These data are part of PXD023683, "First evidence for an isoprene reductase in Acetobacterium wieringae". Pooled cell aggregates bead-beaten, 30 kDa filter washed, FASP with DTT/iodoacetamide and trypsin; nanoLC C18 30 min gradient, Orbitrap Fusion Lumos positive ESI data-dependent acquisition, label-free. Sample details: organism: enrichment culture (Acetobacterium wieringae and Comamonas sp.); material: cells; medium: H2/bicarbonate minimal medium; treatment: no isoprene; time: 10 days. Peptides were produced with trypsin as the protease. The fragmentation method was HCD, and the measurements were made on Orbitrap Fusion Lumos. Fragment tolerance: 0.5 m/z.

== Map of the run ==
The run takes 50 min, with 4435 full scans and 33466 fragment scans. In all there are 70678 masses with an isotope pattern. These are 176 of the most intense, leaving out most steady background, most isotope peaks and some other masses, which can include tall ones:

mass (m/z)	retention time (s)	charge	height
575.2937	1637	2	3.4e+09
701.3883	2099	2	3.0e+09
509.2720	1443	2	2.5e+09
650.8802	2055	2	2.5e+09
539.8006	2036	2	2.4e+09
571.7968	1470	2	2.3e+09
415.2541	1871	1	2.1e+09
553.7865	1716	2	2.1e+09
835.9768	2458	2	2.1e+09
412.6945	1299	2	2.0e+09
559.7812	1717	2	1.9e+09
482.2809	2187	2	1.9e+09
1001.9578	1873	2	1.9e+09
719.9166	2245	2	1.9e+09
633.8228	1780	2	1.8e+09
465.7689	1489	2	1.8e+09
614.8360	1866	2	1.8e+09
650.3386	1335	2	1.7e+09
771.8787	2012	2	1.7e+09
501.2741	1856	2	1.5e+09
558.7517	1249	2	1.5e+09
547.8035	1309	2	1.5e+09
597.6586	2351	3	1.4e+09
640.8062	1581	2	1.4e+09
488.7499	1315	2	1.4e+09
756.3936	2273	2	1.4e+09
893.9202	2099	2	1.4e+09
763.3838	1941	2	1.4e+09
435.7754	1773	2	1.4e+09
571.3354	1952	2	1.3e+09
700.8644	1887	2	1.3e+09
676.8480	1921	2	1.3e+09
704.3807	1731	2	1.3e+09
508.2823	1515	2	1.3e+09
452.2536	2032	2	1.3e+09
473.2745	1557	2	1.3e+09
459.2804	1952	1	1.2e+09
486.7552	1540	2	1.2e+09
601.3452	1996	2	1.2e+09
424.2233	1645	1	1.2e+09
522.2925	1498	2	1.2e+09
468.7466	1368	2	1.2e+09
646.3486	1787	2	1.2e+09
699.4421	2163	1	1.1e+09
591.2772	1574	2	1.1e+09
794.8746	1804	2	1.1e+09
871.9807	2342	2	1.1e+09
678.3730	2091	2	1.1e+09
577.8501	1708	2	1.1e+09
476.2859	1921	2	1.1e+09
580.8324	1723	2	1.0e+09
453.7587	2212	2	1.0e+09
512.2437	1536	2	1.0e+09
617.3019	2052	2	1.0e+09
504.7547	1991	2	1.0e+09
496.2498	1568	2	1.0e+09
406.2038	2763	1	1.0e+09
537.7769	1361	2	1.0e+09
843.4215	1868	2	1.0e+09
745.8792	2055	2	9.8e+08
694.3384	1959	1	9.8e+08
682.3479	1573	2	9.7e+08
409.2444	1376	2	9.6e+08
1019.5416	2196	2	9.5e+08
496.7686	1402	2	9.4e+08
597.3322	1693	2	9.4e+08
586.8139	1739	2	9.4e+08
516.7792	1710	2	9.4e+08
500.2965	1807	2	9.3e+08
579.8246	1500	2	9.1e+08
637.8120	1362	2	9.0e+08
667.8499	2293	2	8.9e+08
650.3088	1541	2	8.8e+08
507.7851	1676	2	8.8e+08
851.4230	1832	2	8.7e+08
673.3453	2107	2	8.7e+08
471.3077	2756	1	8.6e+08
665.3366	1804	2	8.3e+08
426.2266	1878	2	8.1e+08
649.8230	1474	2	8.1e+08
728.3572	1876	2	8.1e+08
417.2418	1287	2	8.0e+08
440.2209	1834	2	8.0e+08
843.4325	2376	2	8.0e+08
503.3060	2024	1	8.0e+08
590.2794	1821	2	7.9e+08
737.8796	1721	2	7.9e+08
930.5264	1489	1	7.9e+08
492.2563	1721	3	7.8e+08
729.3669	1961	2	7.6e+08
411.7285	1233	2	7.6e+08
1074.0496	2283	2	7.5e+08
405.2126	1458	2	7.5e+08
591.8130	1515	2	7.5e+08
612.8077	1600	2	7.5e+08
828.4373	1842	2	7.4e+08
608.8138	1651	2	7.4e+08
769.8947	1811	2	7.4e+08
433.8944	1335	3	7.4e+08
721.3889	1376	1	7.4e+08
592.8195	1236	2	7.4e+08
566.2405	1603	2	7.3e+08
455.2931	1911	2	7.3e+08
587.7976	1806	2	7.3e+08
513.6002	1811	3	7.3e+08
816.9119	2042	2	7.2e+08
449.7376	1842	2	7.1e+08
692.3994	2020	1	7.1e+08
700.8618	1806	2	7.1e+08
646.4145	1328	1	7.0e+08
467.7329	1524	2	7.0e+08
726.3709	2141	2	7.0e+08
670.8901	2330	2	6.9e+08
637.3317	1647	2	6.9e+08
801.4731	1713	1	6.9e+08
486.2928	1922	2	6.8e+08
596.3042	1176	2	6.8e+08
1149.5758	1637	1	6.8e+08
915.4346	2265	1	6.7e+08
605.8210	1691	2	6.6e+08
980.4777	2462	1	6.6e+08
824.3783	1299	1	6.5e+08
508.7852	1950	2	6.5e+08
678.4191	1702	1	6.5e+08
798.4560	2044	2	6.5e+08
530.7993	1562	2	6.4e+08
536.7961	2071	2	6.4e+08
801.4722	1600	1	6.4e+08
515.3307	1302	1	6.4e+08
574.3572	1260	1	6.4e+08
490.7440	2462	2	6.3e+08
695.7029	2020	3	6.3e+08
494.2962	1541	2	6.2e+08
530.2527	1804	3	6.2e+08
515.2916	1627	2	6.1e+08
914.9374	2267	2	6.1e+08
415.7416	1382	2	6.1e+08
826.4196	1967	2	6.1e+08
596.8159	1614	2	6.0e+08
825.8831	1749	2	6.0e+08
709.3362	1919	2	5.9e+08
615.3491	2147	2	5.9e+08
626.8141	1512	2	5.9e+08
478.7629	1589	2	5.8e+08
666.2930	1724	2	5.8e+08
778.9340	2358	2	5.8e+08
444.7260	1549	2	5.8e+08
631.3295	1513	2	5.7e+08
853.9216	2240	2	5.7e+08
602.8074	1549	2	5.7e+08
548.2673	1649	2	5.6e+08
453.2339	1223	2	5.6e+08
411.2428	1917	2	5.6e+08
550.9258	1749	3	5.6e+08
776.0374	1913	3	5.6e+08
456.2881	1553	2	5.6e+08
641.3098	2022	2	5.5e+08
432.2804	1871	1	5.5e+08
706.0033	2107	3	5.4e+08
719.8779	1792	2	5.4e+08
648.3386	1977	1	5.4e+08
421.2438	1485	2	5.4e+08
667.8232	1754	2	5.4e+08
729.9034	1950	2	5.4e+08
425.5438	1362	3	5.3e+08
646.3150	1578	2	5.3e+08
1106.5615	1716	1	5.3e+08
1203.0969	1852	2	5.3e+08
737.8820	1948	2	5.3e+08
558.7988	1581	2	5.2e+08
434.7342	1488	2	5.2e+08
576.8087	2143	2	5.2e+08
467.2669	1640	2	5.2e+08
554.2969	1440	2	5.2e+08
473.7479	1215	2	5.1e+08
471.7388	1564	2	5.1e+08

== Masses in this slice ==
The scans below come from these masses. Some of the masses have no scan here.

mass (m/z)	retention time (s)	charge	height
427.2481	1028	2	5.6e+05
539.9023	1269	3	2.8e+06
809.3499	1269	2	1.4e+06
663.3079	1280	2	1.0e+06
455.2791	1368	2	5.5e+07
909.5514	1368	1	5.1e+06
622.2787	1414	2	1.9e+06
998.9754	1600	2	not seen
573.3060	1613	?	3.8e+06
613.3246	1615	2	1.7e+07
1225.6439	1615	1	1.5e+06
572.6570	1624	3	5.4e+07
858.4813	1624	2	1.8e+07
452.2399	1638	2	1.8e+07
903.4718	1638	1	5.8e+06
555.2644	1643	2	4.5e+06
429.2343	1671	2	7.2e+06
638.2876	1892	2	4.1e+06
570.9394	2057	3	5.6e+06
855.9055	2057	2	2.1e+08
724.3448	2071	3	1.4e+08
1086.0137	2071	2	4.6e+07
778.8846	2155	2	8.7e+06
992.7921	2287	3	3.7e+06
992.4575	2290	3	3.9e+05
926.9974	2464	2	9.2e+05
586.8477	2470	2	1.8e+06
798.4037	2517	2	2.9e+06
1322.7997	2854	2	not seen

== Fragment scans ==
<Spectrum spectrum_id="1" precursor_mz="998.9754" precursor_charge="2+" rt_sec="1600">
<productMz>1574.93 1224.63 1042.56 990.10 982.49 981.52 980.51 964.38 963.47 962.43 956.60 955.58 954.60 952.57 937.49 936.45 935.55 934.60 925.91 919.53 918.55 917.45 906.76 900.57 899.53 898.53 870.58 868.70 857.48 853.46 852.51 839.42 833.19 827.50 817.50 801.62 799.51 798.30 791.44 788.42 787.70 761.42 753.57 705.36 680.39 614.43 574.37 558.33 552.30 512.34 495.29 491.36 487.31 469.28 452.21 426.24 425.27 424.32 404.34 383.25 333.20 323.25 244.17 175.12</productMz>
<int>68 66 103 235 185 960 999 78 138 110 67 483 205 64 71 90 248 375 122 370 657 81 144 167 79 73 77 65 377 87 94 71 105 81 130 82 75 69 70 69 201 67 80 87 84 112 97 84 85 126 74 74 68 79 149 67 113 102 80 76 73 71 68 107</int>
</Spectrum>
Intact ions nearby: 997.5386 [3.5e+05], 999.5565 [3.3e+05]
Rank 1: GQHEIDFKHDDALSAADK [very strong, 99%]
Assigned peaks: y3 at 333.20, y4 at 404.34, y5 at 491.36, y10 at 1042.56, y16(2+) at 906.76, b3 at 323.25, b4 at 452.21, b6 at 680.39, b7 at 827.50, b8 at 955.58, b15(2+) at 833.19, b16(2+) at 868.70, b17(2+) at 925.91, y2-H2O at 244.17, a4 at 424.32, a7 at 799.51, parent-H2O(2+) at 990.10, b8 iso1 at 956.60

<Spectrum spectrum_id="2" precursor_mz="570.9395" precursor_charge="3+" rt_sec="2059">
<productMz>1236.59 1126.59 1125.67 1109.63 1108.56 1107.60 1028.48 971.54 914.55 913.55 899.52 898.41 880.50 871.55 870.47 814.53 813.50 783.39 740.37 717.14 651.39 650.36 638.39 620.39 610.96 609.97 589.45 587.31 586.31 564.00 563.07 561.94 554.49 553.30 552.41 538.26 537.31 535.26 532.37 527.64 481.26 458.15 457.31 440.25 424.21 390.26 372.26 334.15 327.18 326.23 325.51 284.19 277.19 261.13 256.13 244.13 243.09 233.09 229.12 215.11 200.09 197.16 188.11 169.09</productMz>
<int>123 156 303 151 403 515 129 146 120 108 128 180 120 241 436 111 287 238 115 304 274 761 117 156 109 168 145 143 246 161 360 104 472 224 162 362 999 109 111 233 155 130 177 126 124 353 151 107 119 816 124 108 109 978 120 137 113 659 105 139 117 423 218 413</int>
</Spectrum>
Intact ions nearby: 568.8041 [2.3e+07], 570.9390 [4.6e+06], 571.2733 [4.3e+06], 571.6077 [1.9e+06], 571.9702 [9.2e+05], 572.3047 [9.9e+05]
Rank 1: MEPVEPGTGYIFENK [very strong, 99%]
Assigned peaks: y3 at 390.26, y4 at 537.31, y5 at 650.36, y6 at 813.50, y7 at 870.47, y8 at 971.54, y9 at 1028.48, y10 at 1125.67, y10(2+) at 563.07, b4 at 457.31, b5 at 586.31, b7 at 740.37, b9 at 898.41, y3-H2O at 372.26, y10-H2O(2+) at 554.49, y11-H2O at 1236.59, a2 at 233.09, b2-H2O or y2-H2O at 243.09, y2-NH3 or b2-NH3 at 244.13, b2 or y2 at 261.13, b13-H2O(2+) or y13-H2O(2+) at 717.14, y4 iso1 at 538.26, y5 iso1 at 651.39, y6 iso1 at 814.53, y7 iso1 at 871.55, b9 iso1 at 899.52, y10 iso1 at 1126.59

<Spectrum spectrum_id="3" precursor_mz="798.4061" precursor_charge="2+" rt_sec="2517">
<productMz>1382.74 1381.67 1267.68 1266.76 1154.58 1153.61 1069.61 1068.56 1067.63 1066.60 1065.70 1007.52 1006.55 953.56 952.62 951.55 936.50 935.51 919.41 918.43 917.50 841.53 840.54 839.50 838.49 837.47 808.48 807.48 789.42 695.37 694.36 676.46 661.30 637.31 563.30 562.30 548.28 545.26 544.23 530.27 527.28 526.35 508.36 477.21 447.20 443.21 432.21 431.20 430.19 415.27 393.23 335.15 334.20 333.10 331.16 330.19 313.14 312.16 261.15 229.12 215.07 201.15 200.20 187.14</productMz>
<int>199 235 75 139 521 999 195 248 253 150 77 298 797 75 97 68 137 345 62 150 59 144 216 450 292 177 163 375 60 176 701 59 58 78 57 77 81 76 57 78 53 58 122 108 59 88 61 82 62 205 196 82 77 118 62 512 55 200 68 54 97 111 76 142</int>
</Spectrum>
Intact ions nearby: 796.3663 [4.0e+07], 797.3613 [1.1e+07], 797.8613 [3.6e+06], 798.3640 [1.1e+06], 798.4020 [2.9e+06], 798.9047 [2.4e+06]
Rank 1: ITDIFAQLGEDAFR [very strong, 99%]
Assigned peaks: y3 at 393.23, y4 at 508.36, y5 at 637.31, y6 at 694.36, y7 at 807.48, y8 at 935.51, y9 at 1006.55, y10 at 1153.61, y11 at 1266.76, y12 at 1381.67, b2 at 215.07, b3 at 330.19, b4 at 443.21, b6 at 661.30, y6-H2O at 676.46, y8-H2O at 917.50, y8-NH3 at 918.43, b3-H2O at 312.16, a2 at 187.14, a4 at 415.27, a5 at 562.30, y6 iso1 at 695.37, y7 iso1 at 808.48, y8-NH3 iso1 at 919.41, y8 iso1 at 936.50, y9 iso1 at 1007.52, y10 iso1 at 1154.58, y11 iso1 at 1267.68, y12 iso1 at 1382.74

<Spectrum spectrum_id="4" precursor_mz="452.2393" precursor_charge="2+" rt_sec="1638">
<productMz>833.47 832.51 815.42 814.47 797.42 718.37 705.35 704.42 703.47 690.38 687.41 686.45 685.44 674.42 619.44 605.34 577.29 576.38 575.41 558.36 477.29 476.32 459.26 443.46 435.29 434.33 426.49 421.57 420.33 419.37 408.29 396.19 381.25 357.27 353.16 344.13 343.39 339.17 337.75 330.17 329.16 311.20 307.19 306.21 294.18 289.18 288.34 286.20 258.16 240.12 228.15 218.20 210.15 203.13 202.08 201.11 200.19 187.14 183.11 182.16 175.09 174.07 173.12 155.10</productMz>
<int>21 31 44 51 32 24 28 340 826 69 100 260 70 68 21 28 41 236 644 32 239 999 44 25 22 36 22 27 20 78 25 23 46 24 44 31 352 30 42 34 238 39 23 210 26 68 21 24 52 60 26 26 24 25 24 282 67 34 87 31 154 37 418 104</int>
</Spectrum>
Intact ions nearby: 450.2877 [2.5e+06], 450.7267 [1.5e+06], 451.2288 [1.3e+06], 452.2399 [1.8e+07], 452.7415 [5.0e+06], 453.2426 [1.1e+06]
Rank 1: AEQVGLMR [very strong, 99%]
Assigned peaks: y1 at 175.09, y2 at 306.21, y3 at 419.37, y4 at 476.32, y5 at 575.41, y6 at 703.47, y7 at 832.51, b2 at 201.11, b3 at 329.16, y2-NH3 at 289.18, y4-NH3 at 459.26, y5-NH3 at 558.36, y6-H2O at 685.44, y6-NH3 at 686.45, y7-H2O at 814.47, b2-H2O at 183.11, b3-H2O at 311.20, a2 at 173.12, y3 iso1 at 420.33, y4 iso1 at 477.29, y5 iso1 at 576.38, y6-NH3 iso1 at 687.41, y6 iso1 at 704.42, y7 iso1 at 833.47

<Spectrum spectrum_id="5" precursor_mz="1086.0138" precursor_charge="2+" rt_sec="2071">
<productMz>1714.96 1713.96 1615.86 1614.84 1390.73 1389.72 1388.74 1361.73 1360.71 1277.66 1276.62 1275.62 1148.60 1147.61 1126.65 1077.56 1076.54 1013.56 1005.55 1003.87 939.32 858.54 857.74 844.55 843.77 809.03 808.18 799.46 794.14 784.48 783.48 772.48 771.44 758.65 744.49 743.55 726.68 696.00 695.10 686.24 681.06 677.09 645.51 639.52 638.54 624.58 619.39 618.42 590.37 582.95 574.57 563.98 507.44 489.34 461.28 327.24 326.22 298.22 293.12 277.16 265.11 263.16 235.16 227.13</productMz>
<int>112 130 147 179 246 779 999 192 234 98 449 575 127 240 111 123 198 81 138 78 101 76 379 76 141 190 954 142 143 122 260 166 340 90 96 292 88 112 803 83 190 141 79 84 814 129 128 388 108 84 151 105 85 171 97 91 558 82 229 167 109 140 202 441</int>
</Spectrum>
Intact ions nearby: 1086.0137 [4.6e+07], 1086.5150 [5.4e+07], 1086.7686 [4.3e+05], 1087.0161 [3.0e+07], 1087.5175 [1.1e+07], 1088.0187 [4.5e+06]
Rank 1: VYAGNEHPHAAQLPEVYEF [very strong, 99%]
Assigned peaks: y5 at 686.24, y6 at 783.48, b2 at 263.16, b7 at 771.44, b9 at 1005.55, b10 at 1076.54, b11 at 1147.61, b11(2+) at 574.57, b12 at 1275.62, b12(2+) at 638.54, b13 at 1388.74, b13(2+) at 695.10, b15 at 1614.84, b15(2+) at 808.18, b16 at 1713.96, b16(2+) at 857.74, b18(2+) at 1003.87, y2-H2O at 277.16, a2 at 235.16, a13 at 1360.71, b14(2+) or a7 at 743.55, b7 iso1 at 772.48, y6 iso1 at 784.48, b10 iso1 at 1077.56, b12 iso1 at 1276.62, b13 iso1 at 1389.72, b15 iso1 at 1615.86, b16 iso1 at 1714.96

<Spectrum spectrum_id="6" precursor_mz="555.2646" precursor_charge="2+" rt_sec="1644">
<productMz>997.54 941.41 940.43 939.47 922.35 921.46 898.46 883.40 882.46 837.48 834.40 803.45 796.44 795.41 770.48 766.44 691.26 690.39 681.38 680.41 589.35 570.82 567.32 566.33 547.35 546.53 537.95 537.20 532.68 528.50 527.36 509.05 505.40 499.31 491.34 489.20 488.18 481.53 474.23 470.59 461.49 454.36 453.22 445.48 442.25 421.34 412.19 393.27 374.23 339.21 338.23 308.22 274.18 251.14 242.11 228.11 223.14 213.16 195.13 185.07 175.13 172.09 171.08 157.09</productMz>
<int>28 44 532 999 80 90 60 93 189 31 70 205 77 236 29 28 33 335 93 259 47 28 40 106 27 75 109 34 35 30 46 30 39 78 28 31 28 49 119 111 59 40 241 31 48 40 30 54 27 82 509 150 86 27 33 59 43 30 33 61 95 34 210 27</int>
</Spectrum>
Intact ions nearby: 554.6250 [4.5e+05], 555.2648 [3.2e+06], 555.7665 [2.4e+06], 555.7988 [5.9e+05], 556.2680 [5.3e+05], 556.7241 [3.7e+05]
Rank 1: GLGSDNIDYR [very strong, 99%]
Assigned peaks: y1 at 175.13, y2 at 338.23, y3 at 453.22, y4 at 566.33, y5 at 680.41, y6 at 795.41, y7 at 882.46, y8 at 939.47, y8(2+) at 470.59, b2 at 171.08, b3 at 228.11, y1-H2O at 157.09, y8-H2O at 921.46, b5-H2O at 412.19, y3 iso1 at 454.36, y4 iso1 at 567.32, y5 iso1 at 681.38, y6 iso1 at 796.44, y7 iso1 at 883.40, y8 iso1 at 940.43

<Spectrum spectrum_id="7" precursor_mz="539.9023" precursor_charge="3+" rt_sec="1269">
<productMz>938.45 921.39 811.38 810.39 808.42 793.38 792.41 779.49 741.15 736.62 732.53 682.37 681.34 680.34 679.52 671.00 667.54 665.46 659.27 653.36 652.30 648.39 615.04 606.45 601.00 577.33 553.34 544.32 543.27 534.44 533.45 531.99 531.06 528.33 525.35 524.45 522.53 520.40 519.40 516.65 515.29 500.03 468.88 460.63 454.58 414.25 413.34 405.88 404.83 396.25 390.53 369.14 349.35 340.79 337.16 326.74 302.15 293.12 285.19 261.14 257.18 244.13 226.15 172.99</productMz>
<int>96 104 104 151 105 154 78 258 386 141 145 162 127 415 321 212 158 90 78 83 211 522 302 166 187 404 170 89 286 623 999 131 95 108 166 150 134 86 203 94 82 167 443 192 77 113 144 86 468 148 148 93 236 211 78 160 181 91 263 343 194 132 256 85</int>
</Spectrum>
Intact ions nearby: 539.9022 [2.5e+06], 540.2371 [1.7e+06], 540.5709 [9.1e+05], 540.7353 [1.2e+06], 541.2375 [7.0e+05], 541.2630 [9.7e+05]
Rank 1: HFEEHQQEYENK [very strong, 99%]
Assigned peaks: y2 at 261.14, y4 at 553.34, y5 at 682.37, y6 at 810.39, y7 at 938.45, y10(2+) at 667.54, y11(2+) at 741.15, b2 at 285.19, b4 at 543.27, b5 at 680.34, b5(2+) at 340.79, b6 at 808.42, b6(2+) at 404.83, b7(2+) at 468.88, b8(2+) at 533.45, b9(2+) at 615.04, b10(2+) at 679.52, b11(2+) at 736.62, y2-NH3 at 244.13, y6-H2O at 792.41, y10-NH3(2+) at 659.27, b8-H2O(2+) at 524.45, a2 at 257.18, a4 at 515.29, a5 at 652.30, b4 iso1 at 544.32, b5 iso1 at 681.34

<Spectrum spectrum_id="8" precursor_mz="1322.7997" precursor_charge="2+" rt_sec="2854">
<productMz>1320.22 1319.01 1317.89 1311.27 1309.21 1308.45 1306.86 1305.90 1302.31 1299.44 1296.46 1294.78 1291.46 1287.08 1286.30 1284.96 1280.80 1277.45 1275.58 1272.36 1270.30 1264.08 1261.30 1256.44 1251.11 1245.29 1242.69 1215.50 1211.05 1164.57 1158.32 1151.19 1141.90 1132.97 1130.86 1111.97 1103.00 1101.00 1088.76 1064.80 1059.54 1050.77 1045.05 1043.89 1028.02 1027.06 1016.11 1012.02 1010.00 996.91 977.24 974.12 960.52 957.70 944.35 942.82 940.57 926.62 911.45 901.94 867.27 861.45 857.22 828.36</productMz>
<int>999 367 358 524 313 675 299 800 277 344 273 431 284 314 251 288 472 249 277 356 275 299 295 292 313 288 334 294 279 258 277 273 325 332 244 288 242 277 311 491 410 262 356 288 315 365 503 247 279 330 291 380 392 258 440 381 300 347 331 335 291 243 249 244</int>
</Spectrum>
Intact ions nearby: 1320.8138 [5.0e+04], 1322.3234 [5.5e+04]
Rank 1: unidentified

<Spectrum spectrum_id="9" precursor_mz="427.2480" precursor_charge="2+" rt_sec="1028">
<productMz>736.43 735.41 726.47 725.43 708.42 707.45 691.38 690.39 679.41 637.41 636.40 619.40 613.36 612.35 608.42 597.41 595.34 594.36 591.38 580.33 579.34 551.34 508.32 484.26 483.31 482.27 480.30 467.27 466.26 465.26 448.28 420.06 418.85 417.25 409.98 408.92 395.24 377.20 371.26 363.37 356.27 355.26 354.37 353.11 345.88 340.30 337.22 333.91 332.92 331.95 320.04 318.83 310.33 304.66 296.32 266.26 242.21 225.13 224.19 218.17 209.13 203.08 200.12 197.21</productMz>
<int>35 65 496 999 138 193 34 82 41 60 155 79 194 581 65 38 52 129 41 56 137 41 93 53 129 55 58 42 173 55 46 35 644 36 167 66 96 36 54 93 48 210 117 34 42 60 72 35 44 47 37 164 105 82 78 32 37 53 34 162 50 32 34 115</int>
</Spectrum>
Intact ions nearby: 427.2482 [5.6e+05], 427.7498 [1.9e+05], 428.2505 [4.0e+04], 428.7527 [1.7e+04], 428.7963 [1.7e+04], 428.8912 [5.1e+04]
Rank 1: KLEQHAK [very strong, 99%]
Assigned peaks: y2 at 218.17, y3 at 355.26, y4 at 483.31, y5 at 612.35, y6 at 725.43, y6(2+) at 363.37, b2 at 242.21, b3 at 371.26, b5 at 636.40, b5(2+) at 318.83, b6 at 707.45, y3-H2O at 337.22, y4-NH3 at 466.26, y5-H2O at 594.36, b2-H2O at 224.19, b2-NH3 at 225.13, b4-NH3 at 482.27, b5-NH3 at 619.40, b6-NH3 at 690.39, a5 at 608.42, a6 at 679.41, y3 iso1 at 356.27, y4-NH3 iso1 at 467.27, y4 iso1 at 484.26, y5 iso1 at 613.36, b5 iso1 at 637.41, b6-NH3 iso1 at 691.38, y6 iso1 at 726.47

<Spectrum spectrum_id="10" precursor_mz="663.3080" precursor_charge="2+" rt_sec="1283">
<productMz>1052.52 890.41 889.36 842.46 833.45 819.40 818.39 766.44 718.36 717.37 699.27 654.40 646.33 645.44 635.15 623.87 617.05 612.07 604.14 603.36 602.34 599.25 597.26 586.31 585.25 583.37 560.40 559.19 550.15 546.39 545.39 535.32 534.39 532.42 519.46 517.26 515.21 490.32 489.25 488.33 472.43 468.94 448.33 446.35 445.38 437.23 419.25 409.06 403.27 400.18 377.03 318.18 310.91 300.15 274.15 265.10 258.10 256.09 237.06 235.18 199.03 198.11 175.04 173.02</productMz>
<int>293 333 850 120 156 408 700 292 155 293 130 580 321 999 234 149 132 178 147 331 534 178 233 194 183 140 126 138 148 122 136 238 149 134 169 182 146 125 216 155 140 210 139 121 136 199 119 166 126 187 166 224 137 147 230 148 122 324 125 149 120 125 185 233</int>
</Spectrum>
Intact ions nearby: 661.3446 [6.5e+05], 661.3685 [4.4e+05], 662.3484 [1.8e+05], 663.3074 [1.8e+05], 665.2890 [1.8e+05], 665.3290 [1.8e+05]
Rank 1: TATYATN[+0.9840]GGAQNR [strong, 85%]; or TATYATNGGAQN[+0.9840]R [very weak, 10%]
Same sequence; the site is what is uncertain.
Assigned peaks under the best match: y1 at 175.04, y4 at 488.33, y5 at 545.39, y6 at 602.34, y7 at 717.37, y8 at 818.39, y9 at 889.36, y9(2+) at 445.38, y10 at 1052.52, b2 at 173.02, b3 at 274.15, b4 at 437.23, y3-NH3 at 400.18, y6-NH3 at 585.25, b3-H2O at 256.09, b4-H2O at 419.25, parent-H2O(2+) at 654.40, y7 iso1 at 718.36, y8 iso1 at 819.40, y9 iso1 at 890.41

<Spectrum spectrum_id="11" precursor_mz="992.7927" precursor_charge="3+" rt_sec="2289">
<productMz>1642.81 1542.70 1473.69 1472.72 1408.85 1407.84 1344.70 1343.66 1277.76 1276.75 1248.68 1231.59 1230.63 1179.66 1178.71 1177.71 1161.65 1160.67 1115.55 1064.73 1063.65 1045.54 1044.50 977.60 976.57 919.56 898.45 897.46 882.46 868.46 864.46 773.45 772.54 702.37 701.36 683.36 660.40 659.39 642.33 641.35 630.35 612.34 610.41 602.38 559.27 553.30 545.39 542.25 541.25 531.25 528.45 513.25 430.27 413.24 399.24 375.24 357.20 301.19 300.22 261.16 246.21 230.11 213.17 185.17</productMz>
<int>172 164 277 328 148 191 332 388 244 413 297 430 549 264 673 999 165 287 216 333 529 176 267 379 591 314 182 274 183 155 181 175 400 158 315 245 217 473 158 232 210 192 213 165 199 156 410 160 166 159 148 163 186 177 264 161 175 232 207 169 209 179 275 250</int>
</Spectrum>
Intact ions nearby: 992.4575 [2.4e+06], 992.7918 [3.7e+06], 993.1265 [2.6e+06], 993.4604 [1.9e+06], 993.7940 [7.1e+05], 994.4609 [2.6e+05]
Rank 1: GGDVTEAAYTNTDSGEMVNSGFLNGLEVK at M+1 [very strong, 99%]
Assigned peaks: y2 at 246.21, y3 at 375.24, y5 at 545.39, y6 at 659.39, y7 at 772.54, y8 at 919.56, y9 at 976.57, y10 at 1063.65, y11 at 1177.71, y12 at 1276.75, y13 at 1407.84, b3 at 230.11, b5 at 430.27, b6 at 559.27, b7 at 630.35, b8 at 701.36, b9 at 864.46, y3-H2O at 357.20, y5-NH3 at 528.45, y6-H2O at 641.35, y11-NH3 at 1160.67, b6-H2O at 541.25, b7-H2O at 612.34, a4 at 301.19, a6 at 531.25, y6 iso1 at 660.40, b8 iso1 at 702.37, y7 iso1 at 773.45, y9 iso1 at 977.60, y10 iso1 at 1064.73, y11-NH3 iso1 at 1161.65, y11 iso1 at 1178.71, y12 iso1 at 1277.76, y13 iso1 at 1408.85

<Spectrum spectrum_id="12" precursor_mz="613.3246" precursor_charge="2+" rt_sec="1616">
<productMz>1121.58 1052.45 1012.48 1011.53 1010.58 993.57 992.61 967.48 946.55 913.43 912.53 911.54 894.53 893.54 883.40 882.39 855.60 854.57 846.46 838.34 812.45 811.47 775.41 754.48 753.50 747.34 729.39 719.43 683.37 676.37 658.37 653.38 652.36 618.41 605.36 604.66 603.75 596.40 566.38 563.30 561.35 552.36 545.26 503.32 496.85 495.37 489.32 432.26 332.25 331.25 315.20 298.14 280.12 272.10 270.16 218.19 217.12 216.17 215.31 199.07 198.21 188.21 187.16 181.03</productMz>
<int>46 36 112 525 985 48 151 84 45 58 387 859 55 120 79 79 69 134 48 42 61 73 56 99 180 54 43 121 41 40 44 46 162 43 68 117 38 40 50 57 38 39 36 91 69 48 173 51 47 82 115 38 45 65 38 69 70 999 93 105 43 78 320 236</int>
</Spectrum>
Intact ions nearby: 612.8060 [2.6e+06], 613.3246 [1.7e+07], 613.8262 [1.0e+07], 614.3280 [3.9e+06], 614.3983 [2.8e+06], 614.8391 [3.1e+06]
Rank 1: SQVGTTYGTLAK [very strong, 99%]
Assigned peaks: y2 at 218.19, y3 at 331.25, y4 at 432.26, y5 at 489.32, y6 at 652.36, y7 at 753.50, y8 at 854.57, y9 at 911.54, y10 at 1010.58, b2 at 216.17, b3 at 315.20, y9-H2O at 893.54, y10-H2O at 992.61, y11-NH3 at 1121.58, b2-H2O at 198.21, b2-NH3 at 199.07, b3-NH3 at 298.14, b7-H2O at 719.43, parent-H2O(2+) at 604.66, y6 iso1 at 653.38, y7 iso1 at 754.48, y8 iso1 at 855.60, y9 iso1 at 912.53, y10 iso1 at 1011.53

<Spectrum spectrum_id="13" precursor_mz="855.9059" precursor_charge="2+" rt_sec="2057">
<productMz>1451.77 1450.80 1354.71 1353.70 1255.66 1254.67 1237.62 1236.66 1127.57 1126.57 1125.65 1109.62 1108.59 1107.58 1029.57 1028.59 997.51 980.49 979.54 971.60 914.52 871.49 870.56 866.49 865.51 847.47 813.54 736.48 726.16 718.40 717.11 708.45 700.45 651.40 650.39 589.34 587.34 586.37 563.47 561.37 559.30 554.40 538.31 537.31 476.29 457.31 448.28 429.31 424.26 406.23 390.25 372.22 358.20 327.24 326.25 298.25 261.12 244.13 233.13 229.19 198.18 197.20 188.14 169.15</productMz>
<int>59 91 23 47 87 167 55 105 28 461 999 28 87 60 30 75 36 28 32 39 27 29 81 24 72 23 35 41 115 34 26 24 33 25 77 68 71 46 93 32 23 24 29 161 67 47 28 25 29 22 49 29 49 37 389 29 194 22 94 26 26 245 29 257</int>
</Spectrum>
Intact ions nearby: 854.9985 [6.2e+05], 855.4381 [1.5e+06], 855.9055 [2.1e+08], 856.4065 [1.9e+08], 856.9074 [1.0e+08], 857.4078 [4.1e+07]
Same neutral mass as scan 2, at another charge and at about the same time. The peaks in common include that scan's y4, y5, y6, y7, y8, y9, y10 and y10(2+).
Rank 1: MEPVEPGTGYIFENK [very strong, 99%]
Assigned peaks: y3 at 390.25, y4 at 537.31, y5 at 650.39, y6 at 813.54, y7 at 870.56, y8 at 971.60, y9 at 1028.59, y10 at 1125.65, y10(2+) at 563.47, y11 at 1254.67, y12 at 1353.70, y13 at 1450.80, y13(2+) at 726.16, b3 at 358.20, b4 at 457.31, b5 at 586.37, y3-H2O at 372.22, y10-H2O at 1107.58, y10-NH3 at 1108.59, y11-H2O at 1236.66, a2 at 233.13, a4 at 429.31, b2 or y2 at 261.12, y4 iso1 at 538.31, y5 iso1 at 651.40, y7 iso1 at 871.49, y9 iso1 at 1029.57, y10-NH3 iso1 at 1109.62, y10 iso1 at 1126.57, y11 iso1 at 1255.66, y12 iso1 at 1354.71, y13 iso1 at 1451.77

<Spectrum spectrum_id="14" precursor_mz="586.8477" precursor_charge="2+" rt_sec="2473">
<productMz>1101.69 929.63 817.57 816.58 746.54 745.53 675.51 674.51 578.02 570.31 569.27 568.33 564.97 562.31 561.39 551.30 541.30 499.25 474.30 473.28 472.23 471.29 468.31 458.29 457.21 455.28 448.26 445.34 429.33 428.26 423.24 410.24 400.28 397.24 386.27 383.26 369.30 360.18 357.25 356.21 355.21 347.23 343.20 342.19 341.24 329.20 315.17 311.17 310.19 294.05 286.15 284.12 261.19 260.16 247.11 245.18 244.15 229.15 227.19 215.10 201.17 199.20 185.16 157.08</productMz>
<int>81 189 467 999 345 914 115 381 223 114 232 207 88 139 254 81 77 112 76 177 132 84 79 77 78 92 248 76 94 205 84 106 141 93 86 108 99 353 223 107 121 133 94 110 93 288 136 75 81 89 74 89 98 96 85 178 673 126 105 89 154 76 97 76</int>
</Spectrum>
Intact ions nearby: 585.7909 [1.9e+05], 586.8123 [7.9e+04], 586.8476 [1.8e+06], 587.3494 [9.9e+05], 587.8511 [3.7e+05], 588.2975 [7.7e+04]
Rank 1: AGDLAAILTSLK [very strong, 99%]
Assigned peaks: y2 at 260.16, y3 at 347.23, y4 at 448.26, y5 at 561.39, y6 at 674.51, y7 at 745.53, y8 at 816.58, y9 at 929.63, y11 at 1101.69, b3 at 244.15, b4 at 357.25, b5 at 428.26, b6 at 499.25, b5-H2O at 410.24, a4 at 329.20, a5 at 400.28, a6 at 471.29, parent-H2O(2+) at 578.02, y6 iso1 at 675.51, y7 iso1 at 746.54, y8 iso1 at 817.57

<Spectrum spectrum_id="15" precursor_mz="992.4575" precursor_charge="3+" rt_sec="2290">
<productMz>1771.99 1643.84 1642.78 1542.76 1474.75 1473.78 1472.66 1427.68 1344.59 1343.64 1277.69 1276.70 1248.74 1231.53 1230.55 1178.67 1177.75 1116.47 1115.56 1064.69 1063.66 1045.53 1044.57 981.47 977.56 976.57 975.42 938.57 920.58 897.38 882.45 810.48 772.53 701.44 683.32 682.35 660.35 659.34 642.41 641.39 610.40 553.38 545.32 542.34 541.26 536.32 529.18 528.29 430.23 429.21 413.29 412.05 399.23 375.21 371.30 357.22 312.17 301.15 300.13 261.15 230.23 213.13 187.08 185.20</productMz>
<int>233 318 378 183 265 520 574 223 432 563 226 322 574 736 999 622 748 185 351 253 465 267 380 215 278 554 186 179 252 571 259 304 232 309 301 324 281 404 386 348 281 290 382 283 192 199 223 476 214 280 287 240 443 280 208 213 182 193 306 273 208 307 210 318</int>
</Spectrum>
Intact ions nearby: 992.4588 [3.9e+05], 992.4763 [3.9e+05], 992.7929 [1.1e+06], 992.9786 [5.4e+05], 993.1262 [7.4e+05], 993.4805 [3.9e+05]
Rank 1: GGDVTEAAYTNTDSGEMVNSGFLNGLEVK [strong, 90%]
Assigned peaks: y3 at 375.21, y5 at 545.32, y6 at 659.34, y7 at 772.53, y9 at 976.57, y10 at 1063.66, y11 at 1177.75, y12 at 1276.70, b3 at 230.23, b8 at 701.44, y3-H2O at 357.22, y5-NH3 at 528.29, y6-H2O at 641.39, y6-NH3 at 642.41, b4-NH3 at 312.17, b6-H2O at 541.26, y5-NH3 iso1 at 529.18, y9 iso1 at 977.56, y10 iso1 at 1064.69, y11 iso1 at 1178.67, y12 iso1 at 1277.69

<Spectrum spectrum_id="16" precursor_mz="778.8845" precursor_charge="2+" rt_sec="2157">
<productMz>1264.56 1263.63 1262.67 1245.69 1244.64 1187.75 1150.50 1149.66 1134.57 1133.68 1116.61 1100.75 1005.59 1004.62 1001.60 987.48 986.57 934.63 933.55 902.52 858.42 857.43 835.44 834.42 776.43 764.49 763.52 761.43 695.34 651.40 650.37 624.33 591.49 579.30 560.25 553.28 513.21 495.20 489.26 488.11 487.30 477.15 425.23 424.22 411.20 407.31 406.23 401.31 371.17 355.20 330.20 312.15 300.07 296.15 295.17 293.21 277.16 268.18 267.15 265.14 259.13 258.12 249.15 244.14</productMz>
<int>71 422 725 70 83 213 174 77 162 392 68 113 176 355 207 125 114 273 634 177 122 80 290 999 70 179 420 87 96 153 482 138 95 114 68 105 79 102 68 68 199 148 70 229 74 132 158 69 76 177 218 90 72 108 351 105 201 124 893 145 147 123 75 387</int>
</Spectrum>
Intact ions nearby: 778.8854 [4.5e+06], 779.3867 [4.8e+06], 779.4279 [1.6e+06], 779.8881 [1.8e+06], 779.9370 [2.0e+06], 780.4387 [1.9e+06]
Rank 1: FFEEAVALYNEPK [very strong, 99%]
Assigned peaks: y2 at 244.14, y4 at 487.30, y5 at 650.37, y6 at 763.52, y7 at 834.42, y8 at 933.55, y9 at 1004.62, y10 at 1133.68, y11 at 1262.67, b2 at 295.17, b3 at 424.22, b4 at 553.28, b5 at 624.33, y3-H2O at 355.20, y9-H2O at 986.57, y10-NH3 at 1116.61, y11-H2O at 1244.64, b2-H2O at 277.16, b3-H2O at 406.23, b7-H2O at 776.43, a2 at 267.15, a6 at 695.34, b3 iso1 at 425.23, y4 iso1 at 488.11, y5 iso1 at 651.40, y6 iso1 at 764.49, y7 iso1 at 835.44, y8 iso1 at 934.63, y9 iso1 at 1005.59, y10 iso1 at 1134.57, y11 iso1 at 1263.63

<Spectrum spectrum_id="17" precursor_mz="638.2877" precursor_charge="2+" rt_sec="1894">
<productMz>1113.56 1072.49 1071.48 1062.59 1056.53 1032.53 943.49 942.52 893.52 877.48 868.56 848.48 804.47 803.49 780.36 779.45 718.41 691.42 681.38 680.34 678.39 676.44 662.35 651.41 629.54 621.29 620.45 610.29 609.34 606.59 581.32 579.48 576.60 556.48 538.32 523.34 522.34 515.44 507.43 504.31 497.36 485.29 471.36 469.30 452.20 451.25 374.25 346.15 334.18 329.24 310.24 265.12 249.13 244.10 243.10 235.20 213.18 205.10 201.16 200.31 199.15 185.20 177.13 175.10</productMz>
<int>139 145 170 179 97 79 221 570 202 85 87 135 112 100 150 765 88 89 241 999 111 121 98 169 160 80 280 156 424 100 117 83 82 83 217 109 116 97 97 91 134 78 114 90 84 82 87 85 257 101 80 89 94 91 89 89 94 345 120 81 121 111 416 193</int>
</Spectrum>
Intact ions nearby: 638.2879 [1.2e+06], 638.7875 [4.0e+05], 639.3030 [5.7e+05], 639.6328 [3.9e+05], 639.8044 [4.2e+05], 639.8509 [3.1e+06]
Rank 1: GFEYVASTMDR [very strong, 99%]
Assigned peaks: y1 at 175.10, y4 at 522.34, y5 at 609.34, y6 at 680.34, y7 at 779.45, y8 at 942.52, y9 at 1071.48, b2 at 205.10, b3 at 334.18, b4 at 497.36, y4-H2O at 504.31, y6-H2O at 662.35, a2 at 177.13, a4 at 469.30, parent-H2O(2+) at 629.54, y5 iso1 at 610.29, y6 iso1 at 681.38, y7 iso1 at 780.36, y8 iso1 at 943.49, y9 iso1 at 1072.49

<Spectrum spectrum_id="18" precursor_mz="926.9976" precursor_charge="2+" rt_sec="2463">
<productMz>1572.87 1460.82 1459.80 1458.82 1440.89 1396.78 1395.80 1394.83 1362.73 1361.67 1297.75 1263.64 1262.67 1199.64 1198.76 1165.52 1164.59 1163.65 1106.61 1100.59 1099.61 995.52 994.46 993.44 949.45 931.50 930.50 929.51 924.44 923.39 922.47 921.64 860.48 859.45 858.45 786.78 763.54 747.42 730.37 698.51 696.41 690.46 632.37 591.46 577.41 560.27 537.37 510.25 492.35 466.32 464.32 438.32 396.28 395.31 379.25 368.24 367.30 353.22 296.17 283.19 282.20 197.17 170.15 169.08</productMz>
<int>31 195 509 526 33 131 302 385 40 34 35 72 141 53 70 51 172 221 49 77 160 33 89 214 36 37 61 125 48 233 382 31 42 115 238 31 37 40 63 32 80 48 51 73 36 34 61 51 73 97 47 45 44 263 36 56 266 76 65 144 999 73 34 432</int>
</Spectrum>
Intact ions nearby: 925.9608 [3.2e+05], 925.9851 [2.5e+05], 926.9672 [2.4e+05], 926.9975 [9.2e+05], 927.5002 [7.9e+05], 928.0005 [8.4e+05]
Rank 1: PALLPVVGIAPEWM[+15.9949]SEK [very strong, 99%]
Assigned peaks: y4 at 510.25, y5 at 696.41, y7 at 922.47, y8 at 993.44, y9 at 1106.61, y10 at 1163.65, y11 at 1262.67, y12 at 1361.67, y13 at 1458.82, b2 at 169.08, b3 at 282.20, b4 at 395.31, b5 at 492.35, b6 at 591.46, b7 at 690.46, b8 at 747.42, y13-H2O at 1440.89, a4 at 367.30, a5 at 464.32, b4 iso1 at 396.28, y7 iso1 at 923.39, y8 iso1 at 994.46, y10 iso1 at 1164.59, y11 iso1 at 1263.64, y13 iso1 at 1459.80

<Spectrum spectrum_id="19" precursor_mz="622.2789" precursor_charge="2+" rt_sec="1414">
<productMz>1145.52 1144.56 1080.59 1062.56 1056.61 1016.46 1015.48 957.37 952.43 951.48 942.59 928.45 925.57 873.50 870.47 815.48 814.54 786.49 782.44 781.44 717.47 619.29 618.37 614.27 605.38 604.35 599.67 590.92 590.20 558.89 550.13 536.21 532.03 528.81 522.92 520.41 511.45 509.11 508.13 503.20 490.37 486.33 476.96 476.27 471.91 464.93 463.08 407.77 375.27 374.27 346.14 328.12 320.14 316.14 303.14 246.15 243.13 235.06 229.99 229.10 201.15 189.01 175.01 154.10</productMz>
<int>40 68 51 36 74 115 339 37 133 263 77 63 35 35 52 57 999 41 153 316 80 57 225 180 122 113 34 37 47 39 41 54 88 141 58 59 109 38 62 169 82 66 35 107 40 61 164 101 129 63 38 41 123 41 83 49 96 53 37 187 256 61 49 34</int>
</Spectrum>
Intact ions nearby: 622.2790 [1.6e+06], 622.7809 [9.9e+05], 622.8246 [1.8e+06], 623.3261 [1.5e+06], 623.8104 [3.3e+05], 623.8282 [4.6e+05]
Rank 1: VESM[+15.9949]YDEQVK [very strong, 99%]
Assigned peaks: y2 at 246.15, y3 at 374.27, y4 at 503.20, y5 at 618.37, y6 at 781.44, y7 at 928.45, y7(2+) at 464.93, y8 at 1015.48, y9 at 1144.56, b2 at 229.10, b3 at 316.14, b4 at 463.08, b7 at 870.47, y4-NH3 at 486.33, a2 at 201.15, y5 iso1 at 619.29, y6 iso1 at 782.44, y8 iso1 at 1016.46, y9 iso1 at 1145.52

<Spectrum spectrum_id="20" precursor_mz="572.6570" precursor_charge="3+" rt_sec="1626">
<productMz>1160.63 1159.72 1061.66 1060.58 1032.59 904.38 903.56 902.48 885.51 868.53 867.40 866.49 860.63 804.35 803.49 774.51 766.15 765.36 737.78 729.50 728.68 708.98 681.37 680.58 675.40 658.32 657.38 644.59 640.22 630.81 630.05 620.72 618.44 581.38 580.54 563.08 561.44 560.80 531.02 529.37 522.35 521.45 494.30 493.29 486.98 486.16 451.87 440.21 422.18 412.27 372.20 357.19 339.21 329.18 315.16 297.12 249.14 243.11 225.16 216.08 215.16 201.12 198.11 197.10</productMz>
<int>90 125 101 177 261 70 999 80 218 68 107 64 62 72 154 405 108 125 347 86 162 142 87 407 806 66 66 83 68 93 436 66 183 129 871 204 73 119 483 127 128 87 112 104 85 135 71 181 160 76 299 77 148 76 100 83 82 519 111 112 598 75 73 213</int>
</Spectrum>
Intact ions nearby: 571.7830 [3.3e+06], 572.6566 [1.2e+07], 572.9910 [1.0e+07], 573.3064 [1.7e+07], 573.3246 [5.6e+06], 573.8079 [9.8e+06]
Rank 1: ELNTVVGTVGKDEVKK [very strong, 98%]
Assigned peaks: y5 at 618.44, y7 at 803.49, y8 at 902.48, y8(2+) at 451.87, y10 at 1060.58, y10(2+) at 531.02, y11 at 1159.72, y11(2+) at 580.54, y12(2+) at 630.05, y13(2+) at 680.58, y14(2+) at 737.78, b2 at 243.11, b2-H2O at 225.16, b3-H2O at 339.21, b4-H2O at 440.21, a2 at 215.16, a3 at 329.18, y7 iso1 at 804.35, y10 iso1 at 1061.66, y11 iso1 at 1160.63

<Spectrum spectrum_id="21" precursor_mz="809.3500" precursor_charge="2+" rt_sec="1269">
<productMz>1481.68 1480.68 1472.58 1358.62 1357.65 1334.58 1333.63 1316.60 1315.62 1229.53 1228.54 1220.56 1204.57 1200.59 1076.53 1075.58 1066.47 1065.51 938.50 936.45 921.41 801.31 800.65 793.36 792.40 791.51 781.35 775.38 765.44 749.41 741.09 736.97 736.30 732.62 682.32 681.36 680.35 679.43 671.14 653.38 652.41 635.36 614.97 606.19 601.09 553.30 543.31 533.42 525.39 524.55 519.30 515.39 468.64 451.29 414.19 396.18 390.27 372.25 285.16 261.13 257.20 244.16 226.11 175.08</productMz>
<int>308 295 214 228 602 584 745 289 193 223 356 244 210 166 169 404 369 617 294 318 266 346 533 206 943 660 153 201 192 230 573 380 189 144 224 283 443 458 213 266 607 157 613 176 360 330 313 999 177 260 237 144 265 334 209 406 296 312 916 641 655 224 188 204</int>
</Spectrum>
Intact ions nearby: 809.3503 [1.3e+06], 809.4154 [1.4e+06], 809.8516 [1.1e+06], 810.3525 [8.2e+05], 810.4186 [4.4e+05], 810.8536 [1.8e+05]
Same neutral mass as scan 7, at another charge and at about the same time. The peaks in common include that scan's b8(2+), b9(2+), b10(2+), y2, y4, y5, y7 and y11(2+).
Rank 1: HFEEHQQEYENK [very strong, 99%]
Assigned peaks: y2 at 261.13, y3 at 390.27, y4 at 553.30, y5 at 682.32, y7 at 938.50, y8 at 1075.58, y9 at 1204.57, y10 at 1333.63, y11 at 1480.68, y11(2+) at 741.09, b2 at 285.16, b3 at 414.19, b4 at 543.31, b7 at 936.45, b8 at 1065.51, b8(2+) at 533.42, b9 at 1228.54, b9(2+) at 614.97, b10 at 1357.65, b10(2+) at 679.43, y2-NH3 at 244.16, y3-H2O at 372.25, y7-NH3 at 921.41, y10-H2O at 1315.62, y10-NH3 at 1316.60, b3-H2O at 396.18, a2 at 257.20, a9 at 1200.59, parent-H2O(2+) at 800.65, b8 iso1 at 1066.47, y8 iso1 at 1076.53, b9 iso1 at 1229.53, y10 iso1 at 1334.58, b10 iso1 at 1358.62, y11 iso1 at 1481.68

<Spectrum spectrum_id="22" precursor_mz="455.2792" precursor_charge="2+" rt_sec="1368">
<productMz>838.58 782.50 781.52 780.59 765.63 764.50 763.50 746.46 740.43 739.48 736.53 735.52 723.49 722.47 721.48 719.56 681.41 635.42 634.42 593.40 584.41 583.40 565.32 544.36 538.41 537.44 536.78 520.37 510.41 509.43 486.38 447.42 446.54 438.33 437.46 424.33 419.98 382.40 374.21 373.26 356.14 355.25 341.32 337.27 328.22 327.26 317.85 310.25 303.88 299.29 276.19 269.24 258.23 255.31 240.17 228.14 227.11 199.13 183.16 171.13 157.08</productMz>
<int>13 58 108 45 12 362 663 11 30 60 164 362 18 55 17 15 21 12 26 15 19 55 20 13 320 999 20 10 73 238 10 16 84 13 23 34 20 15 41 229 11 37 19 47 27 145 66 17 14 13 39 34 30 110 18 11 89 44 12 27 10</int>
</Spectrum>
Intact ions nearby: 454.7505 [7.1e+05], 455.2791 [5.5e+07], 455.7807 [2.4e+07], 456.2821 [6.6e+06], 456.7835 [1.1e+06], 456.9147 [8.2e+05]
Rank 1: AVRPLPEK [very strong, 99%]
Assigned peaks: y2 at 276.19, y3 at 373.26, y5 at 583.40, y6 at 739.48, y7(2+) at 419.98, b2 at 171.13, b3 at 327.26, b4 at 424.33, b5 at 537.44, b5(2+) at 269.24, b6 at 634.42, b7 at 763.50, y2-H2O at 258.23, y3-H2O at 355.25, y6-NH3 at 722.47, a5 at 509.43, a7 at 735.52, parent-H2O(2+) at 446.54, y3-H2O iso1 at 356.14, y3 iso1 at 374.21, b5 iso1 at 538.41, y5 iso1 at 584.41, b6 iso1 at 635.42, y6-NH3 iso1 at 723.49, y6 iso1 at 740.43, b7 iso1 at 764.50

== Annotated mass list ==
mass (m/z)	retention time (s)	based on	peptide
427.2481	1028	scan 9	KLEQHAK
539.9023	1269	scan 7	HFEEHQQEYENK
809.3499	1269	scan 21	HFEEHQQEYENK
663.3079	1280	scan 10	TATYATN[+0.9840]GGAQNR (site uncertain)
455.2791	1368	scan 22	AVRPLPEK
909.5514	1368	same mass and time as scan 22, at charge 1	AVRPLPEK
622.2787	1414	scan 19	VESM[+15.9949]YDEQVK
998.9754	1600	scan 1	GQHEIDFKHDDALSAADK
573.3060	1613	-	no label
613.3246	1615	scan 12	SQVGTTYGTLAK
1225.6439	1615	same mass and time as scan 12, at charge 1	SQVGTTYGTLAK
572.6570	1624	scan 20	ELNTVVGTVGKDEVKK
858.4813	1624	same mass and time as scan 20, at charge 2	ELNTVVGTVGKDEVKK
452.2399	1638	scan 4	AEQVGLMR
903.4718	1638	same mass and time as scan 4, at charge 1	AEQVGLMR
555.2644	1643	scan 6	GLGSDNIDYR
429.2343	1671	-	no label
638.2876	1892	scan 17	GFEYVASTMDR
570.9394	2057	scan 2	MEPVEPGTGYIFENK
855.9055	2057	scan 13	MEPVEPGTGYIFENK
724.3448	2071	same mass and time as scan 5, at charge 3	VYAGNEHPHAAQLPEVYEF
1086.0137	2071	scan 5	VYAGNEHPHAAQLPEVYEF
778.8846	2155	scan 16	FFEEAVALYNEPK
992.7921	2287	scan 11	GGDVTEAAYTNTDSGEMVNSGFLNGLEVK at M+1
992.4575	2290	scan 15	GGDVTEAAYTNTDSGEMVNSGFLNGLEVK
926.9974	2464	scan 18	PALLPVVGIAPEWM[+15.9949]SEK
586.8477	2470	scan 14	AGDLAAILTSLK
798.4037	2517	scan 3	ITDIFAQLGEDAFR
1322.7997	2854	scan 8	no label